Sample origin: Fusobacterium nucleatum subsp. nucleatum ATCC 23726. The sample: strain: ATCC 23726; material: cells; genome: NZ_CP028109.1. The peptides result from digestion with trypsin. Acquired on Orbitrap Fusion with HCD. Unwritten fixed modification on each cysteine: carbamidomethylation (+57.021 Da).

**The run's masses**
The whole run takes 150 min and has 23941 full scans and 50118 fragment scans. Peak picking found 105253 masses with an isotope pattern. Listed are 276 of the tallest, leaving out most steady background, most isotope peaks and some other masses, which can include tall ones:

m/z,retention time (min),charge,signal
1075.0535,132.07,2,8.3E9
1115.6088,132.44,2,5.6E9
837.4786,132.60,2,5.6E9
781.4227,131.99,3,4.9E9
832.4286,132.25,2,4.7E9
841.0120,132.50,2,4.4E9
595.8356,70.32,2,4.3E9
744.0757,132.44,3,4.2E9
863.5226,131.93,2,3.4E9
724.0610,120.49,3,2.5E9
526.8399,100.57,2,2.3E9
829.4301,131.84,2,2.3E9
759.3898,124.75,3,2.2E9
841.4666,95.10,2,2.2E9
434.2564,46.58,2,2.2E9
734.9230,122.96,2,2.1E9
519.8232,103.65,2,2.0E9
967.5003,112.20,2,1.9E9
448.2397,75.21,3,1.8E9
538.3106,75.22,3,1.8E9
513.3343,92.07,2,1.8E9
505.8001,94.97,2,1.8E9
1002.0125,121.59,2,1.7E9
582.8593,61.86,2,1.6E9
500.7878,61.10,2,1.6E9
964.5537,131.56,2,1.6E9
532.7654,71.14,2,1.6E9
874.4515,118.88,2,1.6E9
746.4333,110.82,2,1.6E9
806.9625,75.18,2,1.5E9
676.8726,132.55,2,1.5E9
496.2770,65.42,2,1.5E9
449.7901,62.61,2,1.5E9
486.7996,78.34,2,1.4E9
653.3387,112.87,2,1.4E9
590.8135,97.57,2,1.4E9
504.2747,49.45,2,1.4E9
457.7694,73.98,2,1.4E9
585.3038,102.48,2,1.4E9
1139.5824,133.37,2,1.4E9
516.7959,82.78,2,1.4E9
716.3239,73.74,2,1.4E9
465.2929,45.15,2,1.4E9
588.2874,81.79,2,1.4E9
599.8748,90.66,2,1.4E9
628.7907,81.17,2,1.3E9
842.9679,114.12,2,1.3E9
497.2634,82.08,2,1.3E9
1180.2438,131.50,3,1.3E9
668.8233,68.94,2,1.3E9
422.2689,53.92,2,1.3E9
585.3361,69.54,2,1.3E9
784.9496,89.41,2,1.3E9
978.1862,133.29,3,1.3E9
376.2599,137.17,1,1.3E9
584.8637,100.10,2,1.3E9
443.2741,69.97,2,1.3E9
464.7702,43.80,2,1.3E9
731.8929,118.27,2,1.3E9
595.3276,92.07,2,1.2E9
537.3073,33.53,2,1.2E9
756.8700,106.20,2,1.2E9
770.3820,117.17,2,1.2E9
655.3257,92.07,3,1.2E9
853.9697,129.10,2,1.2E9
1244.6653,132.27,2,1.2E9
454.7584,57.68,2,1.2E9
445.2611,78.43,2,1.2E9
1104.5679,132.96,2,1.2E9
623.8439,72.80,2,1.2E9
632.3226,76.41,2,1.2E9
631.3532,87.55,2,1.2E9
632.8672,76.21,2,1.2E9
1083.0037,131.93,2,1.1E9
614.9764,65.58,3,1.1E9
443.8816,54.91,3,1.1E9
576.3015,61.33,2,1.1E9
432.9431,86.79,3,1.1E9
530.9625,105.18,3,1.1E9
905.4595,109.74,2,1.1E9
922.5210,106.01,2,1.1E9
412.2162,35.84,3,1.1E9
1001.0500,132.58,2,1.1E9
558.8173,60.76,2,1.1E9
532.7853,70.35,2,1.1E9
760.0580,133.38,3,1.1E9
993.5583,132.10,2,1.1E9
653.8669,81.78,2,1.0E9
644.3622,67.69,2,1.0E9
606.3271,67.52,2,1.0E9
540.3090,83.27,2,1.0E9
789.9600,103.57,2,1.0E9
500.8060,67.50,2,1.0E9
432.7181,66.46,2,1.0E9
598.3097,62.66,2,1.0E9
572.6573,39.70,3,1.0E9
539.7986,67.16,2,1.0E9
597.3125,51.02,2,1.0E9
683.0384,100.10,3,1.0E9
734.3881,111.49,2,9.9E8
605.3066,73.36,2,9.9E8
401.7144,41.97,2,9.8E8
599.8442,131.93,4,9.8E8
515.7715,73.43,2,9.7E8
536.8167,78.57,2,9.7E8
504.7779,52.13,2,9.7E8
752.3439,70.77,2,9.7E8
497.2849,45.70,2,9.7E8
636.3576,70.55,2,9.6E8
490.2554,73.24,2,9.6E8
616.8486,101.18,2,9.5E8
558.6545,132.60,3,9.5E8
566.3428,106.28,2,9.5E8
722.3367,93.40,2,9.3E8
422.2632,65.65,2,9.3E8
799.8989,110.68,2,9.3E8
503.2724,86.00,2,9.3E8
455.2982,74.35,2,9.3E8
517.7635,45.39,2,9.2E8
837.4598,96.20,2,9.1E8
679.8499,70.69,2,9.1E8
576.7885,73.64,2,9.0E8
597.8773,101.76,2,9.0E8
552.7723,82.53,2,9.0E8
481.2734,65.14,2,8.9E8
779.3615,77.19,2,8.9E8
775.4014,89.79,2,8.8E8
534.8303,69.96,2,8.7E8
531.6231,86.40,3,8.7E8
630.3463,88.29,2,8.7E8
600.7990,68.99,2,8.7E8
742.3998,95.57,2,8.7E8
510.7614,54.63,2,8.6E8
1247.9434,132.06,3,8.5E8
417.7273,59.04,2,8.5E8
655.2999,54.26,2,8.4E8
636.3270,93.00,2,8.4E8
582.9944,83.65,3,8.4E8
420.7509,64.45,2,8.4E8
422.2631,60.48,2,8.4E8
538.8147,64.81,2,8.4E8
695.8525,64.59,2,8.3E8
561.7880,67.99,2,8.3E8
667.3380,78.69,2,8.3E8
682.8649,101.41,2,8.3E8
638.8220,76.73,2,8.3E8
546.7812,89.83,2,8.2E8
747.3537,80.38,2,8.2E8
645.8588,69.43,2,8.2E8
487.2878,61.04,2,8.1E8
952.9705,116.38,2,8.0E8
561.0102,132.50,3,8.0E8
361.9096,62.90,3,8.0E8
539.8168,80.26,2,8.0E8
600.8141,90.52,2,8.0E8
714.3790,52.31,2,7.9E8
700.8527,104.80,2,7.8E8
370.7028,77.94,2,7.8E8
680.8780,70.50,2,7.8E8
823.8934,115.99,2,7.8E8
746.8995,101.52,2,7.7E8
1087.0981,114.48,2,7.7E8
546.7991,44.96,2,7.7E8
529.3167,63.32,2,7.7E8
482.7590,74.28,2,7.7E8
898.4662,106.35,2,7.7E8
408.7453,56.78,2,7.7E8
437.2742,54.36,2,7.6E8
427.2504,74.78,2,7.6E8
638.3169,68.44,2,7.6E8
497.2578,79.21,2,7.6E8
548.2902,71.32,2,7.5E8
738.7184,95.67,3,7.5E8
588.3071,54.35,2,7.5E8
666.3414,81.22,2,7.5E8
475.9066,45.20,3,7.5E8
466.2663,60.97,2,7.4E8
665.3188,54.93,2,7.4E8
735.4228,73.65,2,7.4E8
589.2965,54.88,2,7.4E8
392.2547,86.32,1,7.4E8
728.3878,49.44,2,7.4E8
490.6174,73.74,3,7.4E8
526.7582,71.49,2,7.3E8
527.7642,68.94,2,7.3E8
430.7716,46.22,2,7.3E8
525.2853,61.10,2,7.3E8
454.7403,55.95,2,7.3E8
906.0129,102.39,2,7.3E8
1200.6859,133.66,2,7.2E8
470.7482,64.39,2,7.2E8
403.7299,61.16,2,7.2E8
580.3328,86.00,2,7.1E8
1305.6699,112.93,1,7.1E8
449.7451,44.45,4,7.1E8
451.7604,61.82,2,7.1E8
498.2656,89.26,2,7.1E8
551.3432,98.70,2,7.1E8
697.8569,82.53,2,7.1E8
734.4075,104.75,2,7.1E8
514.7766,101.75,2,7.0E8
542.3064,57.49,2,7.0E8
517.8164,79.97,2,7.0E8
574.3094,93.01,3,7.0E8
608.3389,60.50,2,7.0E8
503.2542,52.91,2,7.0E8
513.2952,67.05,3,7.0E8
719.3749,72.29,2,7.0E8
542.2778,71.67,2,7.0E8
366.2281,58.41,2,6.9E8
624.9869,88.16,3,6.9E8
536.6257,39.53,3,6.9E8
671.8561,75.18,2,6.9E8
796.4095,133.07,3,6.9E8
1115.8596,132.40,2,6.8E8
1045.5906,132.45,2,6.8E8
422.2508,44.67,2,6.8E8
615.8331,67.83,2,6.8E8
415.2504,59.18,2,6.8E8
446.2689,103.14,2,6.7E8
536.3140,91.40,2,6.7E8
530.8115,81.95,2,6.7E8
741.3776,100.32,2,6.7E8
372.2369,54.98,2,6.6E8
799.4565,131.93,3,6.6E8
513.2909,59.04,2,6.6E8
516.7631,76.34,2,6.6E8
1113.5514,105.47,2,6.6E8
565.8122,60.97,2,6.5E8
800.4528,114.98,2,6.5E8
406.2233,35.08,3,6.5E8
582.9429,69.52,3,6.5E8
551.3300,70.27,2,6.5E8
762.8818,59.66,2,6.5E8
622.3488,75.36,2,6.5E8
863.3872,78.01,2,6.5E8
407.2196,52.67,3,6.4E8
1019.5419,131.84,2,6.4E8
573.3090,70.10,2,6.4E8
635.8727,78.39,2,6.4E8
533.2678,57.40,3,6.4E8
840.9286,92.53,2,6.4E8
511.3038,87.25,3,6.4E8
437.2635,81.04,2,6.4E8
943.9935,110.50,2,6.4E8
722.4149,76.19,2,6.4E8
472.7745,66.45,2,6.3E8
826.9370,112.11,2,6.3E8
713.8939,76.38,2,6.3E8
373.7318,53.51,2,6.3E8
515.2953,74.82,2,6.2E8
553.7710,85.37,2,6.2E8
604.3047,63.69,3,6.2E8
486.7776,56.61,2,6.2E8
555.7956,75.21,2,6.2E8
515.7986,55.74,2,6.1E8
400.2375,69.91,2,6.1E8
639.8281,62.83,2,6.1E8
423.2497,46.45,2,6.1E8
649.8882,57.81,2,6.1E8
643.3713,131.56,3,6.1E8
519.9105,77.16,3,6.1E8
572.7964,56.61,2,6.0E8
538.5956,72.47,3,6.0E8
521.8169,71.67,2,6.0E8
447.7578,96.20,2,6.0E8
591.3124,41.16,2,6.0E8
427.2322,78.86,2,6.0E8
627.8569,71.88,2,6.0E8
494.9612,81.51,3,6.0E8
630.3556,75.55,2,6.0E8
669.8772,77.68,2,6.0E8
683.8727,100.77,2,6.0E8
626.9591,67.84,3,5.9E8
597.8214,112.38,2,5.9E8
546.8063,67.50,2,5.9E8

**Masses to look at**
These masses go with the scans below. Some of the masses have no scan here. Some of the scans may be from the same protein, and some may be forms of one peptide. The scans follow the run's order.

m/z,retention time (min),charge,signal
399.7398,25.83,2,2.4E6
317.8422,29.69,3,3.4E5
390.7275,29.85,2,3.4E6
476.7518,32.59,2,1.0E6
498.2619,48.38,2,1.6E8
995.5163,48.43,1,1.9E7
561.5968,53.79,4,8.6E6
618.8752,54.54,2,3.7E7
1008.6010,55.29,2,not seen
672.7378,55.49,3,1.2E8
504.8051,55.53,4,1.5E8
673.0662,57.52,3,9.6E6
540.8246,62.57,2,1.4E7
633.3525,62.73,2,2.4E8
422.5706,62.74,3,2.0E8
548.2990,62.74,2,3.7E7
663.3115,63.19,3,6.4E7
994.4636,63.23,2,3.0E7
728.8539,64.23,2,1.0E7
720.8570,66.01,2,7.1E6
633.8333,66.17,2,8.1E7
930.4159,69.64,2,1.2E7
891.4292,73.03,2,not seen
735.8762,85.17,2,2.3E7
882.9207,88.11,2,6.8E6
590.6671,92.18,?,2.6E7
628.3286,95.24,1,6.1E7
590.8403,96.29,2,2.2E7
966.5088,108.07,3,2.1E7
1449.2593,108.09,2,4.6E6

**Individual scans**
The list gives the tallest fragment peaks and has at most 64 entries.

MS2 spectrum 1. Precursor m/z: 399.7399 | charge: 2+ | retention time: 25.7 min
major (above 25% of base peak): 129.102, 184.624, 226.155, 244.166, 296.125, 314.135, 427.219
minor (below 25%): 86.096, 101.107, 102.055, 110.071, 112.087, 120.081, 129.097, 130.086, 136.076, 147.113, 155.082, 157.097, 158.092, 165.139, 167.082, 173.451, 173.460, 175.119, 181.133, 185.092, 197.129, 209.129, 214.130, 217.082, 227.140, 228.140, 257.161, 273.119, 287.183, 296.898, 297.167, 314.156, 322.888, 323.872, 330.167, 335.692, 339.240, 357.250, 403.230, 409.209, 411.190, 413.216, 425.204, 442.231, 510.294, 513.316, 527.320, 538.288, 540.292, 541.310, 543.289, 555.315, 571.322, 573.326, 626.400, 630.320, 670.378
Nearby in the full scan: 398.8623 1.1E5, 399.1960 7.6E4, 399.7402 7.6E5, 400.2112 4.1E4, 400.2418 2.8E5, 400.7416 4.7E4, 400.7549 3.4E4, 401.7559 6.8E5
Peak identities: 147.113 [y1+], 244.166 [y2+], 357.250 [y3+], 573.326 [y5+], 670.378 [y6+], 335.692 [y6++], 226.155 [b2+], 442.231 [b4+], 555.315 [b5+], 129.102 [y1-H2O+], 130.086 [y1-NH3+], 227.140 [y2-NH3+], 339.240 [y3-H2O+], 209.129 [b2-NH3+], 425.204 [b4-NH3+], 538.288 [b5-NH3+], 101.107 [a1+], 527.320 [a5+], 296.125 [int. PSE-H2O], 314.135 [int. PSE], 330.167 [int. SEI], 427.219 [int. PSEI], 86.096 [immonium L/I], 102.055 [immonium E]
Call: KPSEIPK (firm)

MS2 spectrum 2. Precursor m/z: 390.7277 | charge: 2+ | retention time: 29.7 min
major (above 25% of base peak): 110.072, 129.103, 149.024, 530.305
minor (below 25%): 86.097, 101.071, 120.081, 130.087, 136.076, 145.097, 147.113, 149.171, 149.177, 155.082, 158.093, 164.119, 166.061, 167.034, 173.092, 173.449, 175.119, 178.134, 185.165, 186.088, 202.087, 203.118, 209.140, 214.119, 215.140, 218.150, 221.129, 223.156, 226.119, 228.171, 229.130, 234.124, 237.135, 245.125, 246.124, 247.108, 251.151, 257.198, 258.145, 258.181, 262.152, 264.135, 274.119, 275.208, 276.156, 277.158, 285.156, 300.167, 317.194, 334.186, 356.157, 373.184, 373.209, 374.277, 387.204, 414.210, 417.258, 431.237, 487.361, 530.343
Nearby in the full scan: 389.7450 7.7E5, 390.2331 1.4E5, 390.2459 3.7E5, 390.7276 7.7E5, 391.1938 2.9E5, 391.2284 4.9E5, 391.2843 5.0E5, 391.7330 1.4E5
Peak identities: 175.119 [y1+], 317.194 [y3+], 431.237 [y4+], 530.305 [y5+], 334.186 [y6++], 251.151 [b2+], 158.093 [y1-NH3+], 229.130 [y2-NH3+], 300.167 [y3-NH3+], 414.210 [y4-NH3+], 223.156 [a2+], 285.156 [int. VNA], 86.097 [immonium L/I], 110.072 [immonium H]
Call: IHVNAAR (firm)

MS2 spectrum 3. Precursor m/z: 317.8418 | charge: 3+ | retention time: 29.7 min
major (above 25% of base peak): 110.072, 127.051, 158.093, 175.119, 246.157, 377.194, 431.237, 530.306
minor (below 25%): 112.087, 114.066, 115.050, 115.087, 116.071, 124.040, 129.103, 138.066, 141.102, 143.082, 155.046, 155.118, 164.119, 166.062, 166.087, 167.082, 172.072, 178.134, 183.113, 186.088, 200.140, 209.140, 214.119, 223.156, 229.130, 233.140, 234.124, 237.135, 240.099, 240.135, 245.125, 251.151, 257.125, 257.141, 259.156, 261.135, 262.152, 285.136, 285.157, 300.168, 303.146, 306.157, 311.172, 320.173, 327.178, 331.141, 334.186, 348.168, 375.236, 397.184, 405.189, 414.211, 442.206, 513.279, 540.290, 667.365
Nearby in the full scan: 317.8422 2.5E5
Against scan 2, the neutral mass is about 171.06 Da heavier. Recurring here: scan 2's y1+, y4+, y5+ and y6++.
Peak identities: 175.119 [y1+], 246.157 [y2+], 431.237 [y4+], 530.306 [y5+], 667.365 [y6+], 334.186 [y6++], 172.072 [b2+], 285.157 [b3+], 158.093 [y1-NH3+], 229.130 [y2-NH3+], 300.168 [y3-NH3+], 414.211 [y4-NH3+], 513.279 [y5-NH3+], 257.141 [y5-NH3++], 155.046 [b2-NH3+], 405.189 [b4-NH3+], 115.087 [int. AA-CO], 143.082 [int. AA], 186.088 [int. NA], 209.140 [int. HV-CO], 214.119 [int. VN], 223.156 [int. IH-CO], 237.135 [int. HV], 251.151 [int. IH], 257.125 [int. NAA], 110.072 [immonium H], 112.087 [immonium R-NH3]
Call: GNIHVNAAR (firm)

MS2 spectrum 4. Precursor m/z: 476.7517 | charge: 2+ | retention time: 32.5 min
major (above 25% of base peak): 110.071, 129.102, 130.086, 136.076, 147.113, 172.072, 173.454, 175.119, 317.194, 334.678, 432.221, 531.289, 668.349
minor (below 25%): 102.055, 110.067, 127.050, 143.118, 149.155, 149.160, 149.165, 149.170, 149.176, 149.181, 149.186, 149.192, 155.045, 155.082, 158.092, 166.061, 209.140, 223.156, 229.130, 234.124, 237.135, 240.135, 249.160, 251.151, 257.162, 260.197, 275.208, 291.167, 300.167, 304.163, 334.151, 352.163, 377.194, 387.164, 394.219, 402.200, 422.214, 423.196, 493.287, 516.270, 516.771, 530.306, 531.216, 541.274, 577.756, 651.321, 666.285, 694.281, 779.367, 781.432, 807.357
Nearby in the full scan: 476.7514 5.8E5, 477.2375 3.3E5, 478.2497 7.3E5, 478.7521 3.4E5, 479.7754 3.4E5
Relative to scan 3, the neutral mass is about 0.99 Da heavier. Recurring here: that scan's b2+ and y1+. Moved by the same mass, divided by the ion's charge: that scan's y4+ to 432.221, y5+ to 531.289, y6+ to 668.349, y6++ to 334.678.
Peak identities: 175.119 [y1+], 317.194 [y3+], 432.221 [y4+], 531.289 [y5+], 668.349 [y6+], 334.678 [y6++], 781.432 [y7+], 172.072 [b2+], 422.214 [b4+], 158.092 [y1-NH3+], 229.130 [y2-NH3+], 300.167 [y3-NH3+], 651.321 [y6-NH3+], 155.045 [b2-NH3+], 257.162 [a3+], 394.219 [a4+], 209.140 [int. HV-CO], 223.156 [int. IH-CO], 237.135 [int. HV], 251.151 [int. IH], 352.163 [int. HVN[Deamidated]], 423.196 [int. HVN[Deamidated]A], 110.071 [immonium H]
Call: GNIHVN[Deamidated]AAR (firm)

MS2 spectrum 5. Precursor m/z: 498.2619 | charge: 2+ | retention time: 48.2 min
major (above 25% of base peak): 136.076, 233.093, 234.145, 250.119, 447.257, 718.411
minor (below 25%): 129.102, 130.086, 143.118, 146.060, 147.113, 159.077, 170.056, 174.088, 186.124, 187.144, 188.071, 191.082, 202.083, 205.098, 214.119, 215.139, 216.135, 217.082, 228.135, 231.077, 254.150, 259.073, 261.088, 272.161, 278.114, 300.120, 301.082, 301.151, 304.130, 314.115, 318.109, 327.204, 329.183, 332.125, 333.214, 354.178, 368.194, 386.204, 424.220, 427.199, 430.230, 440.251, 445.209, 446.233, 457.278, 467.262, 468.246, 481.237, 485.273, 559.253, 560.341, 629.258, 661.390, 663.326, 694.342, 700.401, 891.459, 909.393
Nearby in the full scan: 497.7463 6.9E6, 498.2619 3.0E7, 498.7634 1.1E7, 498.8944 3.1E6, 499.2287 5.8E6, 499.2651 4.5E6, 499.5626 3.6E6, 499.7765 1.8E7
Peak identities: 147.113 [y1+], 234.145 [y2+], 333.214 [y3+], 447.257 [y4+], 560.341 [y5+], 661.390 [y6+], 718.411 [y7+], 278.114 [b2+], 129.102 [y1-H2O+], 130.086 [y1-NH3+], 216.135 [y2-H2O+], 430.230 [y4-NH3+], 272.161 [y5-NH3++], 700.401 [y7-H2O+], 261.088 [b2-NH3+], 318.109 [b3-NH3+], 250.119 [a2+], 159.077 [int. GT], 186.124 [int. NV-CO], 187.144 [int. TI-CO], 214.119 [int. NV], 215.139 [int. TI], 228.135 [int. IN], 301.151 [int. NVS], 327.204 [int. INV], 329.183 [int. TIN], 386.204 [int. GTIN], 136.076 [immonium Y]
Call: NYGTINVSK (firm)

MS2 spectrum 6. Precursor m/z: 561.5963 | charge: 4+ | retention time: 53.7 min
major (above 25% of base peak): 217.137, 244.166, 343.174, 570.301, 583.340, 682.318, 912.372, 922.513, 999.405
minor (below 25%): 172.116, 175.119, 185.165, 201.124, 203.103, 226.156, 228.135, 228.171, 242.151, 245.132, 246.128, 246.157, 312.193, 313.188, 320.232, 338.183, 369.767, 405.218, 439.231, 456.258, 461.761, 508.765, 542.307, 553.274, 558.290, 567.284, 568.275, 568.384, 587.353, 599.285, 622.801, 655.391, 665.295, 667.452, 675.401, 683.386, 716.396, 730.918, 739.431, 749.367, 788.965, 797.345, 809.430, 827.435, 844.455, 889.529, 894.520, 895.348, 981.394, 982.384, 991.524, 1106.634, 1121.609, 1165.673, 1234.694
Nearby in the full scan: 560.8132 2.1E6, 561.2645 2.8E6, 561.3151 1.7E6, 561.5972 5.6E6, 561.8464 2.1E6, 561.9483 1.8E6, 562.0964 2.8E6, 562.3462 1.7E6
Peak identities: 244.166 [y2+], 1165.673 [y10+], 583.340 [y10++], 675.401 [y12++], 739.431 [y13++], 788.965 [y14++], 228.171 [b2+], 667.452 [b6+], 226.156 [y2-H2O+], 730.918 [y13-NH3++]
Call: VKKPTIVQAIPNRKPSEIPK (good)

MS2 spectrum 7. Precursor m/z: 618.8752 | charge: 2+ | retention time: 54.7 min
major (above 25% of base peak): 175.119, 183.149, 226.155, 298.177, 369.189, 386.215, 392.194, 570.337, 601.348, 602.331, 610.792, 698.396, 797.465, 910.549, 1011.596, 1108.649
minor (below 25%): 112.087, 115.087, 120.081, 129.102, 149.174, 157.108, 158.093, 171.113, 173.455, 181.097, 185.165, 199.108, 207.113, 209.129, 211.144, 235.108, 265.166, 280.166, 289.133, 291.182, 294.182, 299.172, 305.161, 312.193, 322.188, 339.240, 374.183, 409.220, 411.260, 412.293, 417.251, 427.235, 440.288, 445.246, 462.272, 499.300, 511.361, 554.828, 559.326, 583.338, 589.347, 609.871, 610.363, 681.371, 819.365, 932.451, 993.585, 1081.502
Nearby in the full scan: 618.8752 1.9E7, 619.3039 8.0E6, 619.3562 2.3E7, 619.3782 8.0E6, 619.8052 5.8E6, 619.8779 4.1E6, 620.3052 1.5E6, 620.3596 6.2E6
Peak identities: 175.119 [y1+], 386.215 [y3+], 499.300 [y4+], 570.337 [y5+], 698.396 [y6+], 797.465 [y7+], 910.549 [y8+], 1011.596 [y9+], 1108.649 [y10+], 554.828 [y10++], 226.155 [b2+], 440.288 [b4+], 157.108 [y1-H2O+], 158.093 [y1-NH3+], 369.189 [y3-NH3+], 681.371 [y6-NH3+], 993.585 [y9-H2O+], 209.129 [b2-NH3+], 412.293 [a4+], 609.871 [parent-H2O++], 610.363 [parent-NH3++], 171.113 [int. PT-CO], 181.097 [int. PT-H2O], 183.149 [int. IP-CO], 199.108 [int. PT], 211.144 [int. IP], 294.182 [int. PTI-H2O], 299.172 [int. VQA], 312.193 [int. PTI], 411.260 [int. PTIV], 112.087 [immonium R-NH3]
Call: KPTIVQAIPNR (firm)

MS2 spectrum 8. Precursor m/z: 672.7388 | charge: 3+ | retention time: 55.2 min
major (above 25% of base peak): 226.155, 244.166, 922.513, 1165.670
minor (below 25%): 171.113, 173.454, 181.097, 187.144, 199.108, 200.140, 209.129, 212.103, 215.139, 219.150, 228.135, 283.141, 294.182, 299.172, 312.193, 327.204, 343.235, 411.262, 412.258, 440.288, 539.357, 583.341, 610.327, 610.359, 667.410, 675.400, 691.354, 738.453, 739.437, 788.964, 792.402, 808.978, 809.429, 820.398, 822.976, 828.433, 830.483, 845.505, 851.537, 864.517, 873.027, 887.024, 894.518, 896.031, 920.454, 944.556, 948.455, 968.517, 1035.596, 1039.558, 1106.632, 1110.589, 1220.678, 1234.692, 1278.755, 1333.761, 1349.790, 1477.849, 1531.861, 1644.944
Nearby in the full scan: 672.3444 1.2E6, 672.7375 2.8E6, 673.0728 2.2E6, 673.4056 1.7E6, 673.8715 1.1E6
Relative to scan 6, the neutral mass is about 227.16 Da lighter. The peaks in common include that scan's y2+, y10+, y10++, y12++, y13++ and y14++. Shifted by that mass: that scan's b6+ to 440.288 (b4+ here).
Peak identities: 244.166 [y2+], 1165.670 [y10+], 583.341 [y10++], 1278.755 [y11+], 1349.790 [y12+], 675.400 [y12++], 1477.849 [y13+], 739.437 [y13++], 788.964 [y14++], 845.505 [y15++], 896.031 [y16++], 944.556 [y17++], 226.155 [b2+], 327.204 [b3+], 440.288 [b4+], 539.357 [b5+], 667.410 [b6+], 738.453 [b7+], 851.537 [b8+], 830.483 [b15++], 887.024 [b16++], 209.129 [b2-NH3+], 171.113 [int. PT-CO], 181.097 [int. PT-H2O], 187.144 [int. TI-CO], 199.108 [int. PT], 200.140 [int. VQ-CO], 212.103 [int. PN], 215.139 [int. TI], 228.135 [int. VQ], 294.182 [int. PTI-H2O], 299.172 [int. VQA], 312.193 [int. PTI], 411.262 [int. PTIV], 412.258 [int. IVQA], 610.359 [int. PTIVQA]
Call: KPTIVQAIPNRKPSEIPK (firm)

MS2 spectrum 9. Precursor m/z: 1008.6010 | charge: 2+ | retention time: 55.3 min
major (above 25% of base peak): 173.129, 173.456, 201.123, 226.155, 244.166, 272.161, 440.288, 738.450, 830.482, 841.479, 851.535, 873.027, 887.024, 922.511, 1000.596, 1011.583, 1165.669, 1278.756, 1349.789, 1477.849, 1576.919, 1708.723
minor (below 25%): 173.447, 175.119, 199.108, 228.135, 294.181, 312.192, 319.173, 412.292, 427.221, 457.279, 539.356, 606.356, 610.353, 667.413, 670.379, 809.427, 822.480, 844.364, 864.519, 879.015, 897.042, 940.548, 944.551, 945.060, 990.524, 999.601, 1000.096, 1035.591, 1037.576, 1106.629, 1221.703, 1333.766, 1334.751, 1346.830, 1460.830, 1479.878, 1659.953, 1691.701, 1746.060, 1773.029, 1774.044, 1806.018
Same neutral mass as scan 8, at another charge and at about the same time. Recurring here: that scan's b15++, b16++, y2+, y10+, y11+, y12+, y13+ and y17++.
Peak identities: 244.166 [y2+], 670.379 [y6+], 1165.669 [y10+], 1278.756 [y11+], 1349.789 [y12+], 1477.849 [y13+], 1576.919 [y14+], 944.551 [y17++], 226.155 [b2+], 440.288 [b4+], 539.356 [b5+], 667.413 [b6+], 738.450 [b7+], 851.535 [b8+], 1346.830 [b12+], 1659.953 [b15+], 830.482 [b15++], 1773.029 [b16+], 887.024 [b16++], 1460.830 [y13-NH3+], 412.292 [a4+], 999.601 [parent-H2O++], 1000.096 [parent-NH3++], 199.108 [int. PT], 228.135 [int. VQ], 294.181 [int. PTI-H2O], 312.192 [int. PTI], 427.221 [int. PSEI], 610.353 [int. PTIVQA], 945.060 [y17++ isotope], 1000.596 [parent-NH3++ isotope], 1774.044 [b16+ isotope]
Call: KPTIVQAIPNRKPSEIPK (firm)

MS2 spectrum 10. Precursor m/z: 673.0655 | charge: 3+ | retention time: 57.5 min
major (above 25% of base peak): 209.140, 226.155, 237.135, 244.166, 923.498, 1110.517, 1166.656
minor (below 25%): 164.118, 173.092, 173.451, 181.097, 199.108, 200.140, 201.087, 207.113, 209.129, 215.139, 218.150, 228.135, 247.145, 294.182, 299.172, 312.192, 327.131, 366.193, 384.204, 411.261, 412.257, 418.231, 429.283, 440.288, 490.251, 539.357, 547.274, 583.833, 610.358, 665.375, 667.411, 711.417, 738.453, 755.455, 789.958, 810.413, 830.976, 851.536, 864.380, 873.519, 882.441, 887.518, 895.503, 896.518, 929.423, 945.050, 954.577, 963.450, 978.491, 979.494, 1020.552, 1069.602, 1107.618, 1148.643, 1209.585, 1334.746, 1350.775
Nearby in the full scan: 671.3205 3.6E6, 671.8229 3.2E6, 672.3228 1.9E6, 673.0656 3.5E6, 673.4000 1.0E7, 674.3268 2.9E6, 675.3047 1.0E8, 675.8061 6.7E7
Compared with scan 8, this peptide measures about 0.98 Da heavier. Recurring here: that scan's b2+, b4+, b5+, b6+, b7+, b8+ and y2+. Shifted by that mass, divided by the ion's charge: scan 8's b15++ to 830.976, b16++ to 887.518, y10+ to 1166.656, y10++ to 583.833, y12+ to 1350.775.
Peak identities: 244.166 [y2+], 954.577 [y8+], 1069.602 [y9+], 1166.656 [y10+], 583.833 [y10++], 1350.775 [y12+], 896.518 [y16++], 945.050 [y17++], 226.155 [b2+], 440.288 [b4+], 539.357 [b5+], 667.411 [b6+], 738.453 [b7+], 851.536 [b8+], 610.358 [b11++], 830.976 [b15++], 887.518 [b16++], 1148.643 [y10-H2O+], 209.129 [b2-NH3+], 294.182 [int. PTI-H2O], 299.172 [int. VQA], 312.192 [int. PTI], 411.261 [int. PTIV], 412.257 [int. IVQA]
Call: KPTIVQAIPN[Deamidated]RKPSEIPK (firm)

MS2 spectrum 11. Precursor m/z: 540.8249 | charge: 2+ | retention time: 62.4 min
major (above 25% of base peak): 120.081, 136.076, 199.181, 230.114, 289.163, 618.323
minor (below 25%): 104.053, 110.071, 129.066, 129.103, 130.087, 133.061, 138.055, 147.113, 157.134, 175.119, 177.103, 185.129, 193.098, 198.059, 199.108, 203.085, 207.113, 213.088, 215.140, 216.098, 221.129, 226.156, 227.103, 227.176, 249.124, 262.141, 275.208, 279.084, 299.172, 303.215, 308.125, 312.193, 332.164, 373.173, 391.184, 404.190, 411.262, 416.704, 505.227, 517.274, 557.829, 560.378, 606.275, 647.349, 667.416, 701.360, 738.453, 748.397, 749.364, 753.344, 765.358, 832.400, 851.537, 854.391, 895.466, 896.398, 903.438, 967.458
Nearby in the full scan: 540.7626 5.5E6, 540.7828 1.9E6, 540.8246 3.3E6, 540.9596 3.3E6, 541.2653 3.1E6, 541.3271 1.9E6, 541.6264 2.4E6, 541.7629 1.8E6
Relative to scan 9, the neutral mass is about 935.55 Da lighter. Recurring here: scan 9's b2+, b6+, b7+ and b8+. Shifted by that mass: scan 9's y10+ to 230.114 (y2+ here).
Peak identities: 133.061 [y1+], 230.114 [y2+], 226.156 [b2+], 667.416 [b6+], 738.453 [b7+], 851.537 [b8+], 213.088 [y2-NH3+], 299.172 [int. VQA], 312.193 [int. PTI], 411.262 [int. PTIV]
Call: KPTIVQAIPN (firm)

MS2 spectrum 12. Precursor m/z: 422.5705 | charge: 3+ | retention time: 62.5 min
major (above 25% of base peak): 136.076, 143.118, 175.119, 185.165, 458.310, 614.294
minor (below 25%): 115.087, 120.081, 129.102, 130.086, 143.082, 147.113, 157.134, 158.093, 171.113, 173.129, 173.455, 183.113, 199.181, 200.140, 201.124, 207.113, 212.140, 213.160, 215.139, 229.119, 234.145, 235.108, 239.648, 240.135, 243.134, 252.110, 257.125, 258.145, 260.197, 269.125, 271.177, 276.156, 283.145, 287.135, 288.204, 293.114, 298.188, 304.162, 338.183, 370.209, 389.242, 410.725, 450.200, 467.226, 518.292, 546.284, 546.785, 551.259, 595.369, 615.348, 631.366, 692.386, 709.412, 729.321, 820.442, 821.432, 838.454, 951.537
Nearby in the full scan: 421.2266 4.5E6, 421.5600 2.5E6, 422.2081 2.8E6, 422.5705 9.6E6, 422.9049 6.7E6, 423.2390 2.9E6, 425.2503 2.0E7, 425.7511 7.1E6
Peak identities: 175.119 [y1+], 288.204 [y2+], 458.310 [y4+], 595.369 [y5+], 298.188 [y5++], 709.412 [y6+], 838.454 [y7+], 951.537 [y8+], 171.113 [b2+], 158.093 [y1-NH3+], 271.177 [y2-NH3+], 692.386 [y6-NH3+], 820.442 [y7-H2O+], 821.432 [y7-NH3+], 410.725 [y7-H2O++], 143.118 [a2+], 200.140 [a3+], 173.129 [int. SI-CO], 183.113 [int. SI-H2O], 201.124 [int. SI], 215.139 [int. IE-CO], 240.135 [int. IGS-H2O], 243.134 [int. IE], 252.110 [int. NH], 258.145 [int. IGS]
Call: GIGSIENHGLIR (firm)

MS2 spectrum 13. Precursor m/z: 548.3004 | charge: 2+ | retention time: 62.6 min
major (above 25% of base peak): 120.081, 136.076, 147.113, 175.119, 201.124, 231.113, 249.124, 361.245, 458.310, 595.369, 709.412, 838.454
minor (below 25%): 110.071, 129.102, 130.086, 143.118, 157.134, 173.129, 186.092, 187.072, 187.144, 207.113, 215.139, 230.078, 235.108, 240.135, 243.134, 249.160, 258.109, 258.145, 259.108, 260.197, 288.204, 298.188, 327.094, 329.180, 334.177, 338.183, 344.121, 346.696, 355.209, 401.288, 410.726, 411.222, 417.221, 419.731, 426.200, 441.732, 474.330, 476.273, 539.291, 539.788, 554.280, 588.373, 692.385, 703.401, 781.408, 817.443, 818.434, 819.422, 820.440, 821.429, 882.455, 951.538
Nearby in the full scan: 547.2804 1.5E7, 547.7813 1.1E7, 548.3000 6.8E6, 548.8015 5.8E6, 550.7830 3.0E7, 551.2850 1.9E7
Relative to scan 12, this peptide measures about 170.10 Da lighter. The two peak together, so the shorter may have broken off the longer in the ion source. Recurring here: that scan's y1+, y2+, y4+, y5+, y5++, y6+, y7+ and y8+.
Peak identities: 175.119 [y1+], 288.204 [y2+], 401.288 [y3+], 458.310 [y4+], 595.369 [y5+], 298.188 [y5++], 709.412 [y6+], 355.209 [y6++], 838.454 [y7+], 419.731 [y7++], 951.538 [y8+], 476.273 [y8++], 258.145 [b3+], 692.385 [y6-NH3+], 346.696 [y6-NH3++], 820.440 [y7-H2O+], 821.429 [y7-NH3+], 410.726 [y7-H2O++], 411.222 [y7-NH3++], 240.135 [b3-H2O+], 539.291 [parent-H2O++], 539.788 [parent-NH3++], 110.071 [immonium H]
Call: GSIENHGLIR (firm)

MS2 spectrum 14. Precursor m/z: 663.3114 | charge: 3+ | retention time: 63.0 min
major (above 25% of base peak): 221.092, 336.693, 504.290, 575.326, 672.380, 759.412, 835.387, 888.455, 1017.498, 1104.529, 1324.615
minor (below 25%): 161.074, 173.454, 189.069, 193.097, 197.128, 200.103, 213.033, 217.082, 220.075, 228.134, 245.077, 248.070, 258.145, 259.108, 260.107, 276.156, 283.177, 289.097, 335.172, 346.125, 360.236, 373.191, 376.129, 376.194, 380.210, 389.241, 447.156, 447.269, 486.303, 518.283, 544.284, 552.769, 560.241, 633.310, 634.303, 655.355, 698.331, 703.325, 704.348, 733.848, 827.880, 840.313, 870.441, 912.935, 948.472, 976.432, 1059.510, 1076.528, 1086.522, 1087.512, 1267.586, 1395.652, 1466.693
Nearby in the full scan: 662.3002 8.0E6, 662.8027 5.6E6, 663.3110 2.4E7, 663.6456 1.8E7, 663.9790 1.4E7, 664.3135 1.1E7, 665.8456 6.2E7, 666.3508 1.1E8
Peak identities: 360.236 [y3+], 447.269 [y4+], 504.290 [y5+], 575.326 [y6+], 672.380 [y7+], 336.693 [y7++], 759.412 [y8+], 380.210 [y8++], 888.455 [y9+], 1017.498 [y10+], 1104.529 [y11+], 552.769 [y11++], 1267.586 [y12+], 634.303 [y12++], 1324.615 [y13+], 1395.652 [y14+], 698.331 [y14++], 1466.693 [y15+], 733.848 [y15++], 827.880 [y17++], 912.935 [y19++], 221.092 [b2+], 655.355 [y7-NH3+], 870.441 [y9-H2O+], 1086.522 [y11-H2O+], 1087.512 [y11-NH3+], 373.191 [b4-H2O+], 703.325 [b8-H2O+], 193.097 [a2+], 161.074 [int. GM-CO], 189.069 [int. GM], 200.103 [int. AAG], 217.082 [int. SE], 228.134 [int. GIG], 260.107 [int. GMA], 346.125 [int. SEE]
Call: YGIGMAAGYSEESPAGSGRK (firm)
Looks chimeric with: SCQLMADEIEK (2+), giving 248.070 [b2+], 276.156 [y2+], 376.129 [b3+], 389.241 [y3+], 518.283 [y4+], 633.310 [y5+], 704.348 [y6+], 835.387 [y7+], 948.472 [y8+], 1076.528 [y9+]

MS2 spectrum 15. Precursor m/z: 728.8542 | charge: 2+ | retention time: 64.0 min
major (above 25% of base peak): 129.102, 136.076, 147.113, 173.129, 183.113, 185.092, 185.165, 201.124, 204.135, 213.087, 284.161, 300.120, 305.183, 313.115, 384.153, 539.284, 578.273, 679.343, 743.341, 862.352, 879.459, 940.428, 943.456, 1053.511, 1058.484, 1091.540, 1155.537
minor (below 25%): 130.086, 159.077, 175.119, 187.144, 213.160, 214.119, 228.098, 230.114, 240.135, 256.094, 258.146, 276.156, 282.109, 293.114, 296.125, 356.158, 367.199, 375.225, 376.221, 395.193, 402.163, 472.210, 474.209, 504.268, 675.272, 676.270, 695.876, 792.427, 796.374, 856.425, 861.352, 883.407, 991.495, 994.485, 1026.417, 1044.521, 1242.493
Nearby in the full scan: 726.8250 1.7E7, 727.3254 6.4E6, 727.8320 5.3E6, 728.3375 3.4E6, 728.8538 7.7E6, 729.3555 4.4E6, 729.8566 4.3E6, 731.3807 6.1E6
Peak identities: 147.113 [y1+], 204.135 [y2+], 305.183 [y3+], 376.221 [y4+], 539.284 [y5+], 743.341 [y7+], 856.425 [y8+], 943.456 [y9+], 1058.484 [y10+], 1155.537 [y11+], 578.273 [y11++], 201.124 [b2+], 129.102 [y1-H2O+], 130.086 [y1-NH3+], 679.343 [y7-CH4SO+], 792.427 [y8-CH4SO+], 879.459 [y9-CH4SO+], 994.485 [y10-CH4SO+], 1091.540 [y11-CH4SO+], 183.113 [b2-H2O+], 284.161 [b3-H2O+], 173.129 [a2+], 230.114 [int. ATG], 240.135 [int. SIG-H2O], 258.146 [int. SIG], 282.109 [int. PDS-H2O], 300.120 [int. PDS], 136.076 [immonium Y]
Call: VTTPDSIGM[Oxidation]YATGK (firm)
Looks chimeric with: DGTGALGSYEEVEK (2+), giving 276.156 [y2+], 375.225 [y3+], 402.163 [b5+], 504.268 [y4+], 796.374 [y6+], 883.407 [y7+], 940.428 [y8+], 1053.511 [y9+]

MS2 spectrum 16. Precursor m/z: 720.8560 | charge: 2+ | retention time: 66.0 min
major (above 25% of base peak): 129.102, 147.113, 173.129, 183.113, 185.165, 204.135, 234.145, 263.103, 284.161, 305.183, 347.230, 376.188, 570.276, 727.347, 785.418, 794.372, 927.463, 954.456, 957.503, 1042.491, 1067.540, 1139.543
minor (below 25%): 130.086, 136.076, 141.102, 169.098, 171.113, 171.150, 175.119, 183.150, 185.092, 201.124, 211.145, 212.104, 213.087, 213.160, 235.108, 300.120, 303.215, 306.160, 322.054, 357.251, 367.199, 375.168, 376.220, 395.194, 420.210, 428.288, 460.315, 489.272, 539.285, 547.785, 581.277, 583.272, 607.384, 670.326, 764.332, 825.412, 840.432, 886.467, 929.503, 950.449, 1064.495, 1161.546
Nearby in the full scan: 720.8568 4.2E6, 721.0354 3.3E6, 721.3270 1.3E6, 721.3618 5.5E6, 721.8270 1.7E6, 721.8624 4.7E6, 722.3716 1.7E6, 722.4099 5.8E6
Against scan 15, the neutral mass is about 16.00 Da lighter. The peaks in common include that scan's b2+, y1+, y2+, y3+, y4+ and y5+. Moved by the same mass: scan 15's y7+ to 727.347, y8+ to 840.432, y9+ to 927.463, y10+ to 1042.491, y11+ to 1139.543.
Peak identities: 147.113 [y1+], 204.135 [y2+], 305.183 [y3+], 376.220 [y4+], 539.285 [y5+], 670.326 [y6+], 727.347 [y7+], 840.432 [y8+], 927.463 [y9+], 1042.491 [y10+], 1139.543 [y11+], 570.276 [y11++], 201.124 [b2+], 129.102 [y1-H2O+], 130.086 [y1-NH3+], 183.113 [b2-H2O+], 284.161 [b3-H2O+], 583.272 [b6-H2O+], 173.129 [a2+], 300.120 [int. PDS], 136.076 [immonium Y]
Call: VTTPDSIGMYATGK (firm)

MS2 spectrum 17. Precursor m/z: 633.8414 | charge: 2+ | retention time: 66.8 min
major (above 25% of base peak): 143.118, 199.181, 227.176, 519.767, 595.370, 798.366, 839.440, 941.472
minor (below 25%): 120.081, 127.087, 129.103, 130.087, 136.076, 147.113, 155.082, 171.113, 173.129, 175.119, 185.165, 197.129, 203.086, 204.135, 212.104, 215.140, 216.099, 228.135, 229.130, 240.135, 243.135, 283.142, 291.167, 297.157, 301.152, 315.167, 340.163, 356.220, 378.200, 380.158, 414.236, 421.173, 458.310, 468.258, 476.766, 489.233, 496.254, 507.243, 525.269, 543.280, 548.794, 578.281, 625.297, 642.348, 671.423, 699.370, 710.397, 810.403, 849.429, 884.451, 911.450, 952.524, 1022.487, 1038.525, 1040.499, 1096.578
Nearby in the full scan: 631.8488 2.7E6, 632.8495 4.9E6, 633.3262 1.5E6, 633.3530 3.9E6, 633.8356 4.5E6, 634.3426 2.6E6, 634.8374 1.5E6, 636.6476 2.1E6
Compared with scan 12, the neutral mass is about 0.98 Da heavier. The peaks in common include that scan's b2+, y1+, y4+ and y5+. Shifted by that mass: scan 12's y6+ to 710.397, y7+ to 839.440, y8+ to 952.524.
Peak identities: 175.119 [y1+], 458.310 [y4+], 595.370 [y5+], 710.397 [y6+], 839.440 [y7+], 952.524 [y8+], 476.766 [y8++], 1096.578 [y10+], 548.794 [y10++], 171.113 [b2+], 228.135 [b3+], 315.167 [b4+], 297.157 [b4-H2O+], 143.118 [a2+]
Call: GIGSIEN[Deamidated]HGLIR (firm)

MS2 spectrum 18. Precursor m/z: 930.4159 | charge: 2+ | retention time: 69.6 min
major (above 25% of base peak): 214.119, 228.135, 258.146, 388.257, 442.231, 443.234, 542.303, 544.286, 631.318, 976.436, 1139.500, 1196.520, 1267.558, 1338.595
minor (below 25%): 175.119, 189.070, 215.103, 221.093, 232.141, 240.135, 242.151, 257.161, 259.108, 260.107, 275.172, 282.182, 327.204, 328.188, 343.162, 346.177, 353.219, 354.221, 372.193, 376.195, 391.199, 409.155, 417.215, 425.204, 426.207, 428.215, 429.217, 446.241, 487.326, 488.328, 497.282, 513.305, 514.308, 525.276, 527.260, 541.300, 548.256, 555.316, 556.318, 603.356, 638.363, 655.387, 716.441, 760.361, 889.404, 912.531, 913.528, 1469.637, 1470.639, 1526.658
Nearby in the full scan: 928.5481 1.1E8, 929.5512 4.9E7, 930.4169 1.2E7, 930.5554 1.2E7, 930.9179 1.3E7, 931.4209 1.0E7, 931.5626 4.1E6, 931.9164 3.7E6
Against scan 14, this peptide measures about 128.10 Da lighter. The peaks in common include scan 14's b2+. Moved by the same mass: that scan's y3+ to 232.141 (y2+ here), y5+ to 376.195 (y4+ here), y7+ to 544.286 (y6+ here), y8+ to 631.318 (y7+ here), y9+ to 760.361 (y8+ here).
Peak identities: 175.119 [y1+], 232.141 [y2+], 376.195 [y4+], 544.286 [y6+], 631.318 [y7+], 760.361 [y8+], 889.404 [y9+], 976.436 [y10+], 1139.500 [y11+], 1196.520 [y12+], 1267.558 [y13+], 1338.595 [y14+], 1469.637 [y15+], 1526.658 [y16+], 221.093 [b2+], 391.199 [b4+], 429.217 [y5-H2O+], 527.260 [y6-NH3+], 189.070 [int. GM], 228.135 [int. GIG], 260.107 [int. GMA], 1470.639 [y15+ isotope]
Call: YGIGMAAGYSEESPAGSGR (firm)

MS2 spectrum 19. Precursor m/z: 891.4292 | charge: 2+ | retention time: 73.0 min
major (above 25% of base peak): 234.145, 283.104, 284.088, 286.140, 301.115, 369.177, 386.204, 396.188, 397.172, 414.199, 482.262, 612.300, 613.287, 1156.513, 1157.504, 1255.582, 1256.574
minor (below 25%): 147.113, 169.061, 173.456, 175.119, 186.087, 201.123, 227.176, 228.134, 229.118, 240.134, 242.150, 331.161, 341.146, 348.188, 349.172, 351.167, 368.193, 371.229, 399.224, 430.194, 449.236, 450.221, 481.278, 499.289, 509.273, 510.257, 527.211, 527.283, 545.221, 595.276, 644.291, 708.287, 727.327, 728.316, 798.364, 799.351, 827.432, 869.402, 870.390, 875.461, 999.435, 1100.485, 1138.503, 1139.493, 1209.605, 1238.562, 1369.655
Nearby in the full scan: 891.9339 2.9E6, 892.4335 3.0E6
Peak identities: 147.113 [y1+], 234.145 [y2+], 348.188 [y3+], 449.236 [y4+], 612.300 [y5+], 727.327 [y6+], 798.364 [y7+], 869.402 [y8+], 1156.513 [y11+], 1255.582 [y12+], 186.087 [b2+], 301.115 [b3+], 414.199 [b4+], 527.283 [b5+], 331.161 [y3-NH3+], 595.276 [y5-NH3+], 1138.503 [y11-H2O+], 1139.493 [y11-NH3+], 1238.562 [y12-NH3+], 169.061 [b2-NH3+], 283.104 [b3-H2O+], 284.088 [b3-NH3+], 396.188 [b4-H2O+], 397.172 [b4-NH3+], 509.273 [b5-H2O+], 510.257 [b5-NH3+], 386.204 [a4+], 499.289 [a5+], 201.123 [int. DL-CO], 227.176 [int. LI], 229.118 [int. DL], 286.140 [int. GDL], 371.229 [int. IVGT], 399.224 [int. GDLI], 1256.574 [y12+ isotope]
Call: QGDLIVGTEAADYTNSK (firm)

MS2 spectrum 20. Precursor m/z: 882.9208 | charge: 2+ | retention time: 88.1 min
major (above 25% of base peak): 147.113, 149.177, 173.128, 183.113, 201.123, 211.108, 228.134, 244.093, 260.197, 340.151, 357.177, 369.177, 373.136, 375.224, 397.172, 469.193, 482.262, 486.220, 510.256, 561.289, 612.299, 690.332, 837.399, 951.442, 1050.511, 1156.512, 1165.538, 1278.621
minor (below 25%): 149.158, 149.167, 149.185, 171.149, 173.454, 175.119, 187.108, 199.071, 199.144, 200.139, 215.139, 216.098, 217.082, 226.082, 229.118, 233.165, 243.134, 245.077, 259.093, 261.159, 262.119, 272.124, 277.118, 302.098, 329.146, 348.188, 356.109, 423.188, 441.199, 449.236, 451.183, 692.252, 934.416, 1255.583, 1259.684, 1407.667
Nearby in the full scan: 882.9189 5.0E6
Against scan 19, this peptide measures about 17.02 Da lighter. The peaks in common include that scan's y1+, y3+, y4+, y5+, y11+ and y12+. Shifted by that mass: scan 19's b4+ to 397.172, b5+ to 510.256.
Peak identities: 147.113 [y1+], 348.188 [y3+], 449.236 [y4+], 612.299 [y5+], 1156.512 [y11+], 1255.583 [y12+], 397.172 [b4+], 510.256 [b5+], 369.177 [a4+], 482.262 [a5+]
Call: [Gln->pyro-Glu]-QGDLIVGTEAADYTNSK (good)
Looks chimeric with: INEELDVNFEGEDLK (2+), giving 228.134 [b2+], 260.197 [y2+], 357.177 [b3+], 375.224 [y3+], 486.220 [b4+], 561.289 [y5+], 690.332 [y6+], 837.399 [y7+], 951.442 [y8+], 1050.511 [y9+], 1165.538 [y10+], 1278.621 [y11+], 1407.667 [y12+]

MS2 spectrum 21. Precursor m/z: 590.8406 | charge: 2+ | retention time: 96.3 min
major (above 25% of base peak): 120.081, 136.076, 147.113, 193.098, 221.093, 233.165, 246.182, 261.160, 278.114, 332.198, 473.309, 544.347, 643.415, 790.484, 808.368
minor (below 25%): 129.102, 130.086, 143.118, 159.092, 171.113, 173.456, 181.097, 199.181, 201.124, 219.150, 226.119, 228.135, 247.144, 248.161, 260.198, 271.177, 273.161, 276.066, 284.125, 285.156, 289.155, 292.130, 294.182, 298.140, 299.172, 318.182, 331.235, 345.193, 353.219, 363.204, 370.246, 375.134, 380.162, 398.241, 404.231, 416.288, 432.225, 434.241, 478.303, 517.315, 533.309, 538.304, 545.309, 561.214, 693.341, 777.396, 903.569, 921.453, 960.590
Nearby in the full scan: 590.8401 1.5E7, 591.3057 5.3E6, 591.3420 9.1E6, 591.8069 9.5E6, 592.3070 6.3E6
Peak identities: 147.113 [y1+], 246.182 [y2+], 416.288 [y4+], 473.309 [y5+], 544.347 [y6+], 643.415 [y7+], 790.484 [y8+], 903.569 [y9+], 960.590 [y10+], 221.093 [b2+], 278.114 [b3+], 129.102 [y1-H2O+], 130.086 [y1-NH3+], 193.098 [a2+], 143.118 [int. GL-CO], 171.113 [int. GL], 219.150 [int. FV-CO], 228.135 [int. VAG], 233.165 [int. LF-CO], 247.144 [int. FV], 261.160 [int. LF], 285.156 [int. VAGG], 299.172 [int. AGGI], 318.182 [int. GLF], 120.081 [immonium F], 136.076 [immonium Y]
Call: GYGLFVAGGIVK (firm)

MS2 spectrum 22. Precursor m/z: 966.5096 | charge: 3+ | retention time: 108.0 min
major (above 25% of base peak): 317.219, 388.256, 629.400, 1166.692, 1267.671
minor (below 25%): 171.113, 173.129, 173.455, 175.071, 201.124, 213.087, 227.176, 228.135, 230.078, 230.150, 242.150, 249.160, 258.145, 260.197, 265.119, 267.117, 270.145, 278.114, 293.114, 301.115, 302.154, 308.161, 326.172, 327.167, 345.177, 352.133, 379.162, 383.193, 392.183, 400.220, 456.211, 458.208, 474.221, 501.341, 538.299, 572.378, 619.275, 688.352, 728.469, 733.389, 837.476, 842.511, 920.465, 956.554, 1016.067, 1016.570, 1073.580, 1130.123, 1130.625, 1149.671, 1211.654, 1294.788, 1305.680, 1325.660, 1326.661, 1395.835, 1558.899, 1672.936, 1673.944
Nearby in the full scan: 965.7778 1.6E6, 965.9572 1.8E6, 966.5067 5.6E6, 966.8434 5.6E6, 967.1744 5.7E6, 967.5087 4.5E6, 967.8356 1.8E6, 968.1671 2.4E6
Peak identities: 260.197 [y2+], 317.219 [y3+], 388.256 [y4+], 501.341 [y5+], 572.378 [y6+], 629.400 [y7+], 728.469 [y8+], 842.511 [y9+], 956.554 [y10+], 1166.692 [y12+], 1294.788 [y13+], 1395.835 [y14+], 1558.899 [y15+], 1672.936 [y16+], 1016.067 [y20++], 1073.580 [y21++], 1130.123 [y22++], 1211.654 [y23++], 1305.680 [y25++], 175.071 [b2+], 345.177 [b4+], 1149.671 [y12-NH3+], 270.145 [b3-H2O+], 327.167 [b4-H2O+], 458.208 [b5-H2O+], 171.113 [int. IG], 173.129 [int. SI-CO], 201.124 [int. SI], 228.135 [int. IN], 230.150 [int. TK], 242.150 [int. GAL], 258.145 [int. SIG], 265.119 [int. YT], 278.114 [int. NY], 302.154 [int. IGM], 352.133 [int. GMY], 379.162 [int. NYT], 392.183 [int. YLD], 538.299 [int. PINNV], 1016.570 [y20++ isotope], 1130.625 [y22++ isotope], 1673.944 [y16+ isotope]
Call: SSIGMYLDTSGINYTKPINNVGALAGLK (firm)

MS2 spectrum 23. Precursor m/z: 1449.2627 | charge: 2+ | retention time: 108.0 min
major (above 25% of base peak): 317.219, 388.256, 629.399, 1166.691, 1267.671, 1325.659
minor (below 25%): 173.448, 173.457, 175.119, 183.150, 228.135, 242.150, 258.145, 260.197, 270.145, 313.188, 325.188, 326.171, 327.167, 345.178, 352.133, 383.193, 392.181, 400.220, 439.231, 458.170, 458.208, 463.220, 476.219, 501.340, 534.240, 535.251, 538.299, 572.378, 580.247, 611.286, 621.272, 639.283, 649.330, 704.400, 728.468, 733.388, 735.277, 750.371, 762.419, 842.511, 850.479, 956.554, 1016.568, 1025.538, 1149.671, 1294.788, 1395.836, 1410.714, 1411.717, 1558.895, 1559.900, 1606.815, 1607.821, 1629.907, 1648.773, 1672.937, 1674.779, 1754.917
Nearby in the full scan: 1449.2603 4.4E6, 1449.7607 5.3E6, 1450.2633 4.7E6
Same neutral mass as scan 22, at another charge and at about the same time. The peaks in common include that scan's y8+, y9+, y10+, y12+, y13+, y14+, y15+ and y16+.
Peak identities: 260.197 [y2+], 317.219 [y3+], 388.256 [y4+], 501.340 [y5+], 572.378 [y6+], 629.399 [y7+], 728.468 [y8+], 842.511 [y9+], 956.554 [y10+], 1166.691 [y12+], 1294.788 [y13+], 1395.836 [y14+], 1558.895 [y15+], 1672.937 [y16+], 345.178 [b4+], 476.219 [b5+], 639.283 [b6+], 1149.671 [y12-NH3+], 270.145 [b3-H2O+], 327.167 [b4-H2O+], 458.208 [b5-H2O+], 621.272 [b6-H2O+], 611.286 [a6+], 228.135 [int. IN], 242.150 [int. GAL], 258.145 [int. SIG], 313.188 [int. GALA], 325.188 [int. PIN], 352.133 [int. GMY], 392.181 [int. YLD], 439.231 [int. PINN], 538.299 [int. PINNV], 1559.900 [y15+ isotope]
Call: SSIGMYLDTSGINYTKPINNVGALAGLK (firm)

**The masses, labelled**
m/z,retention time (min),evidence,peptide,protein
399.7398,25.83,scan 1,KPSEIPK,Autotransporter beta-domain protein (D5RDJ8)
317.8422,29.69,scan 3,GNIHVNAAR,Autotransporter beta-domain protein (D5RDJ8)
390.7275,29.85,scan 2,IHVNAAR,Autotransporter beta-domain protein (D5RDJ8)
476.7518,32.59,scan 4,GNIHVN[Deamidated]AAR,Autotransporter beta-domain protein (D5RDJ8)
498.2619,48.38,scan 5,NYGTINVSK,Autotransporter beta-domain protein (D5RDJ8)
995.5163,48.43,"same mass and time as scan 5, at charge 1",NYGTINVSK,Autotransporter beta-domain protein (D5RDJ8)
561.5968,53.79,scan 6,VKKPTIVQAIPNRKPSEIPK,Autotransporter beta-domain protein (D5RDJ8)
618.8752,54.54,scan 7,KPTIVQAIPNR,Autotransporter beta-domain protein (D5RDJ8)
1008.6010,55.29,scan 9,KPTIVQAIPNRKPSEIPK,Autotransporter beta-domain protein (D5RDJ8)
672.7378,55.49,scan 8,KPTIVQAIPNRKPSEIPK,Autotransporter beta-domain protein (D5RDJ8)
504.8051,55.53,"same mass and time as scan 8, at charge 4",KPTIVQAIPNRKPSEIPK,Autotransporter beta-domain protein (D5RDJ8)
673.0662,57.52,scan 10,KPTIVQAIPN[Deamidated]RKPSEIPK,Autotransporter beta-domain protein (D5RDJ8)
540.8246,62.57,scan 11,KPTIVQAIPN,Autotransporter beta-domain protein (D5RDJ8)
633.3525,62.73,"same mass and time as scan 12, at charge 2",GIGSIENHGLIR,Autotransporter beta-domain protein (D5RDJ8)
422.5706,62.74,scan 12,GIGSIENHGLIR,Autotransporter beta-domain protein (D5RDJ8)
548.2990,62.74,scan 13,GSIENHGLIR,Autotransporter beta-domain protein (D5RDJ8)
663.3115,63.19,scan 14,YGIGMAAGYSEESPAGSGRK,Autotransporter beta-domain protein (D5RDJ8)
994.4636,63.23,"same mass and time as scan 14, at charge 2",YGIGMAAGYSEESPAGSGRK,Autotransporter beta-domain protein (D5RDJ8)
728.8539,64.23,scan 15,VTTPDSIGM[Oxidation]YATGK,Autotransporter beta-domain protein (D5RDJ8)
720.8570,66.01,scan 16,VTTPDSIGMYATGK,Autotransporter beta-domain protein (D5RDJ8)
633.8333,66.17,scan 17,GIGSIEN[Deamidated]HGLIR,Autotransporter beta-domain protein (D5RDJ8)
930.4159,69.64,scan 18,YGIGMAAGYSEESPAGSGR,Autotransporter beta-domain protein (D5RDJ8)
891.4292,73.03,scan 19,QGDLIVGTEAADYTNSK,Autotransporter beta-domain protein (D5RDJ8)
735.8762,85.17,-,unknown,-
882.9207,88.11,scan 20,[Gln->pyro-Glu]-QGDLIVGTEAADYTNSK,Autotransporter beta-domain protein (D5RDJ8)
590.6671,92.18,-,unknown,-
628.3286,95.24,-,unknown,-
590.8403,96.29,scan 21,GYGLFVAGGIVK,Autotransporter beta-domain protein (D5RDJ8)
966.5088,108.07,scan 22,SSIGMYLDTSGINYTKPINNVGALAGLK,Autotransporter beta-domain protein (D5RDJ8)
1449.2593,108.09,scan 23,SSIGMYLDTSGINYTKPINNVGALAGLK,Autotransporter beta-domain protein (D5RDJ8)

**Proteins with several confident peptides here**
- Scans 1, 2, 3, 4, 5, 6, 7, 8, 9, 10, 11, 12, 13, 14, 15, 16, 17, 18, 19, 20, 21, 22 and 23: 16 peptides of Autotransporter beta-domain protein (HMPREF0397_1283, D5RDJ8). These scans cover residues 1672-1680, 1692-1711, 1715-1740, 1802-1822 and 1875-1939 of its 2368 residues.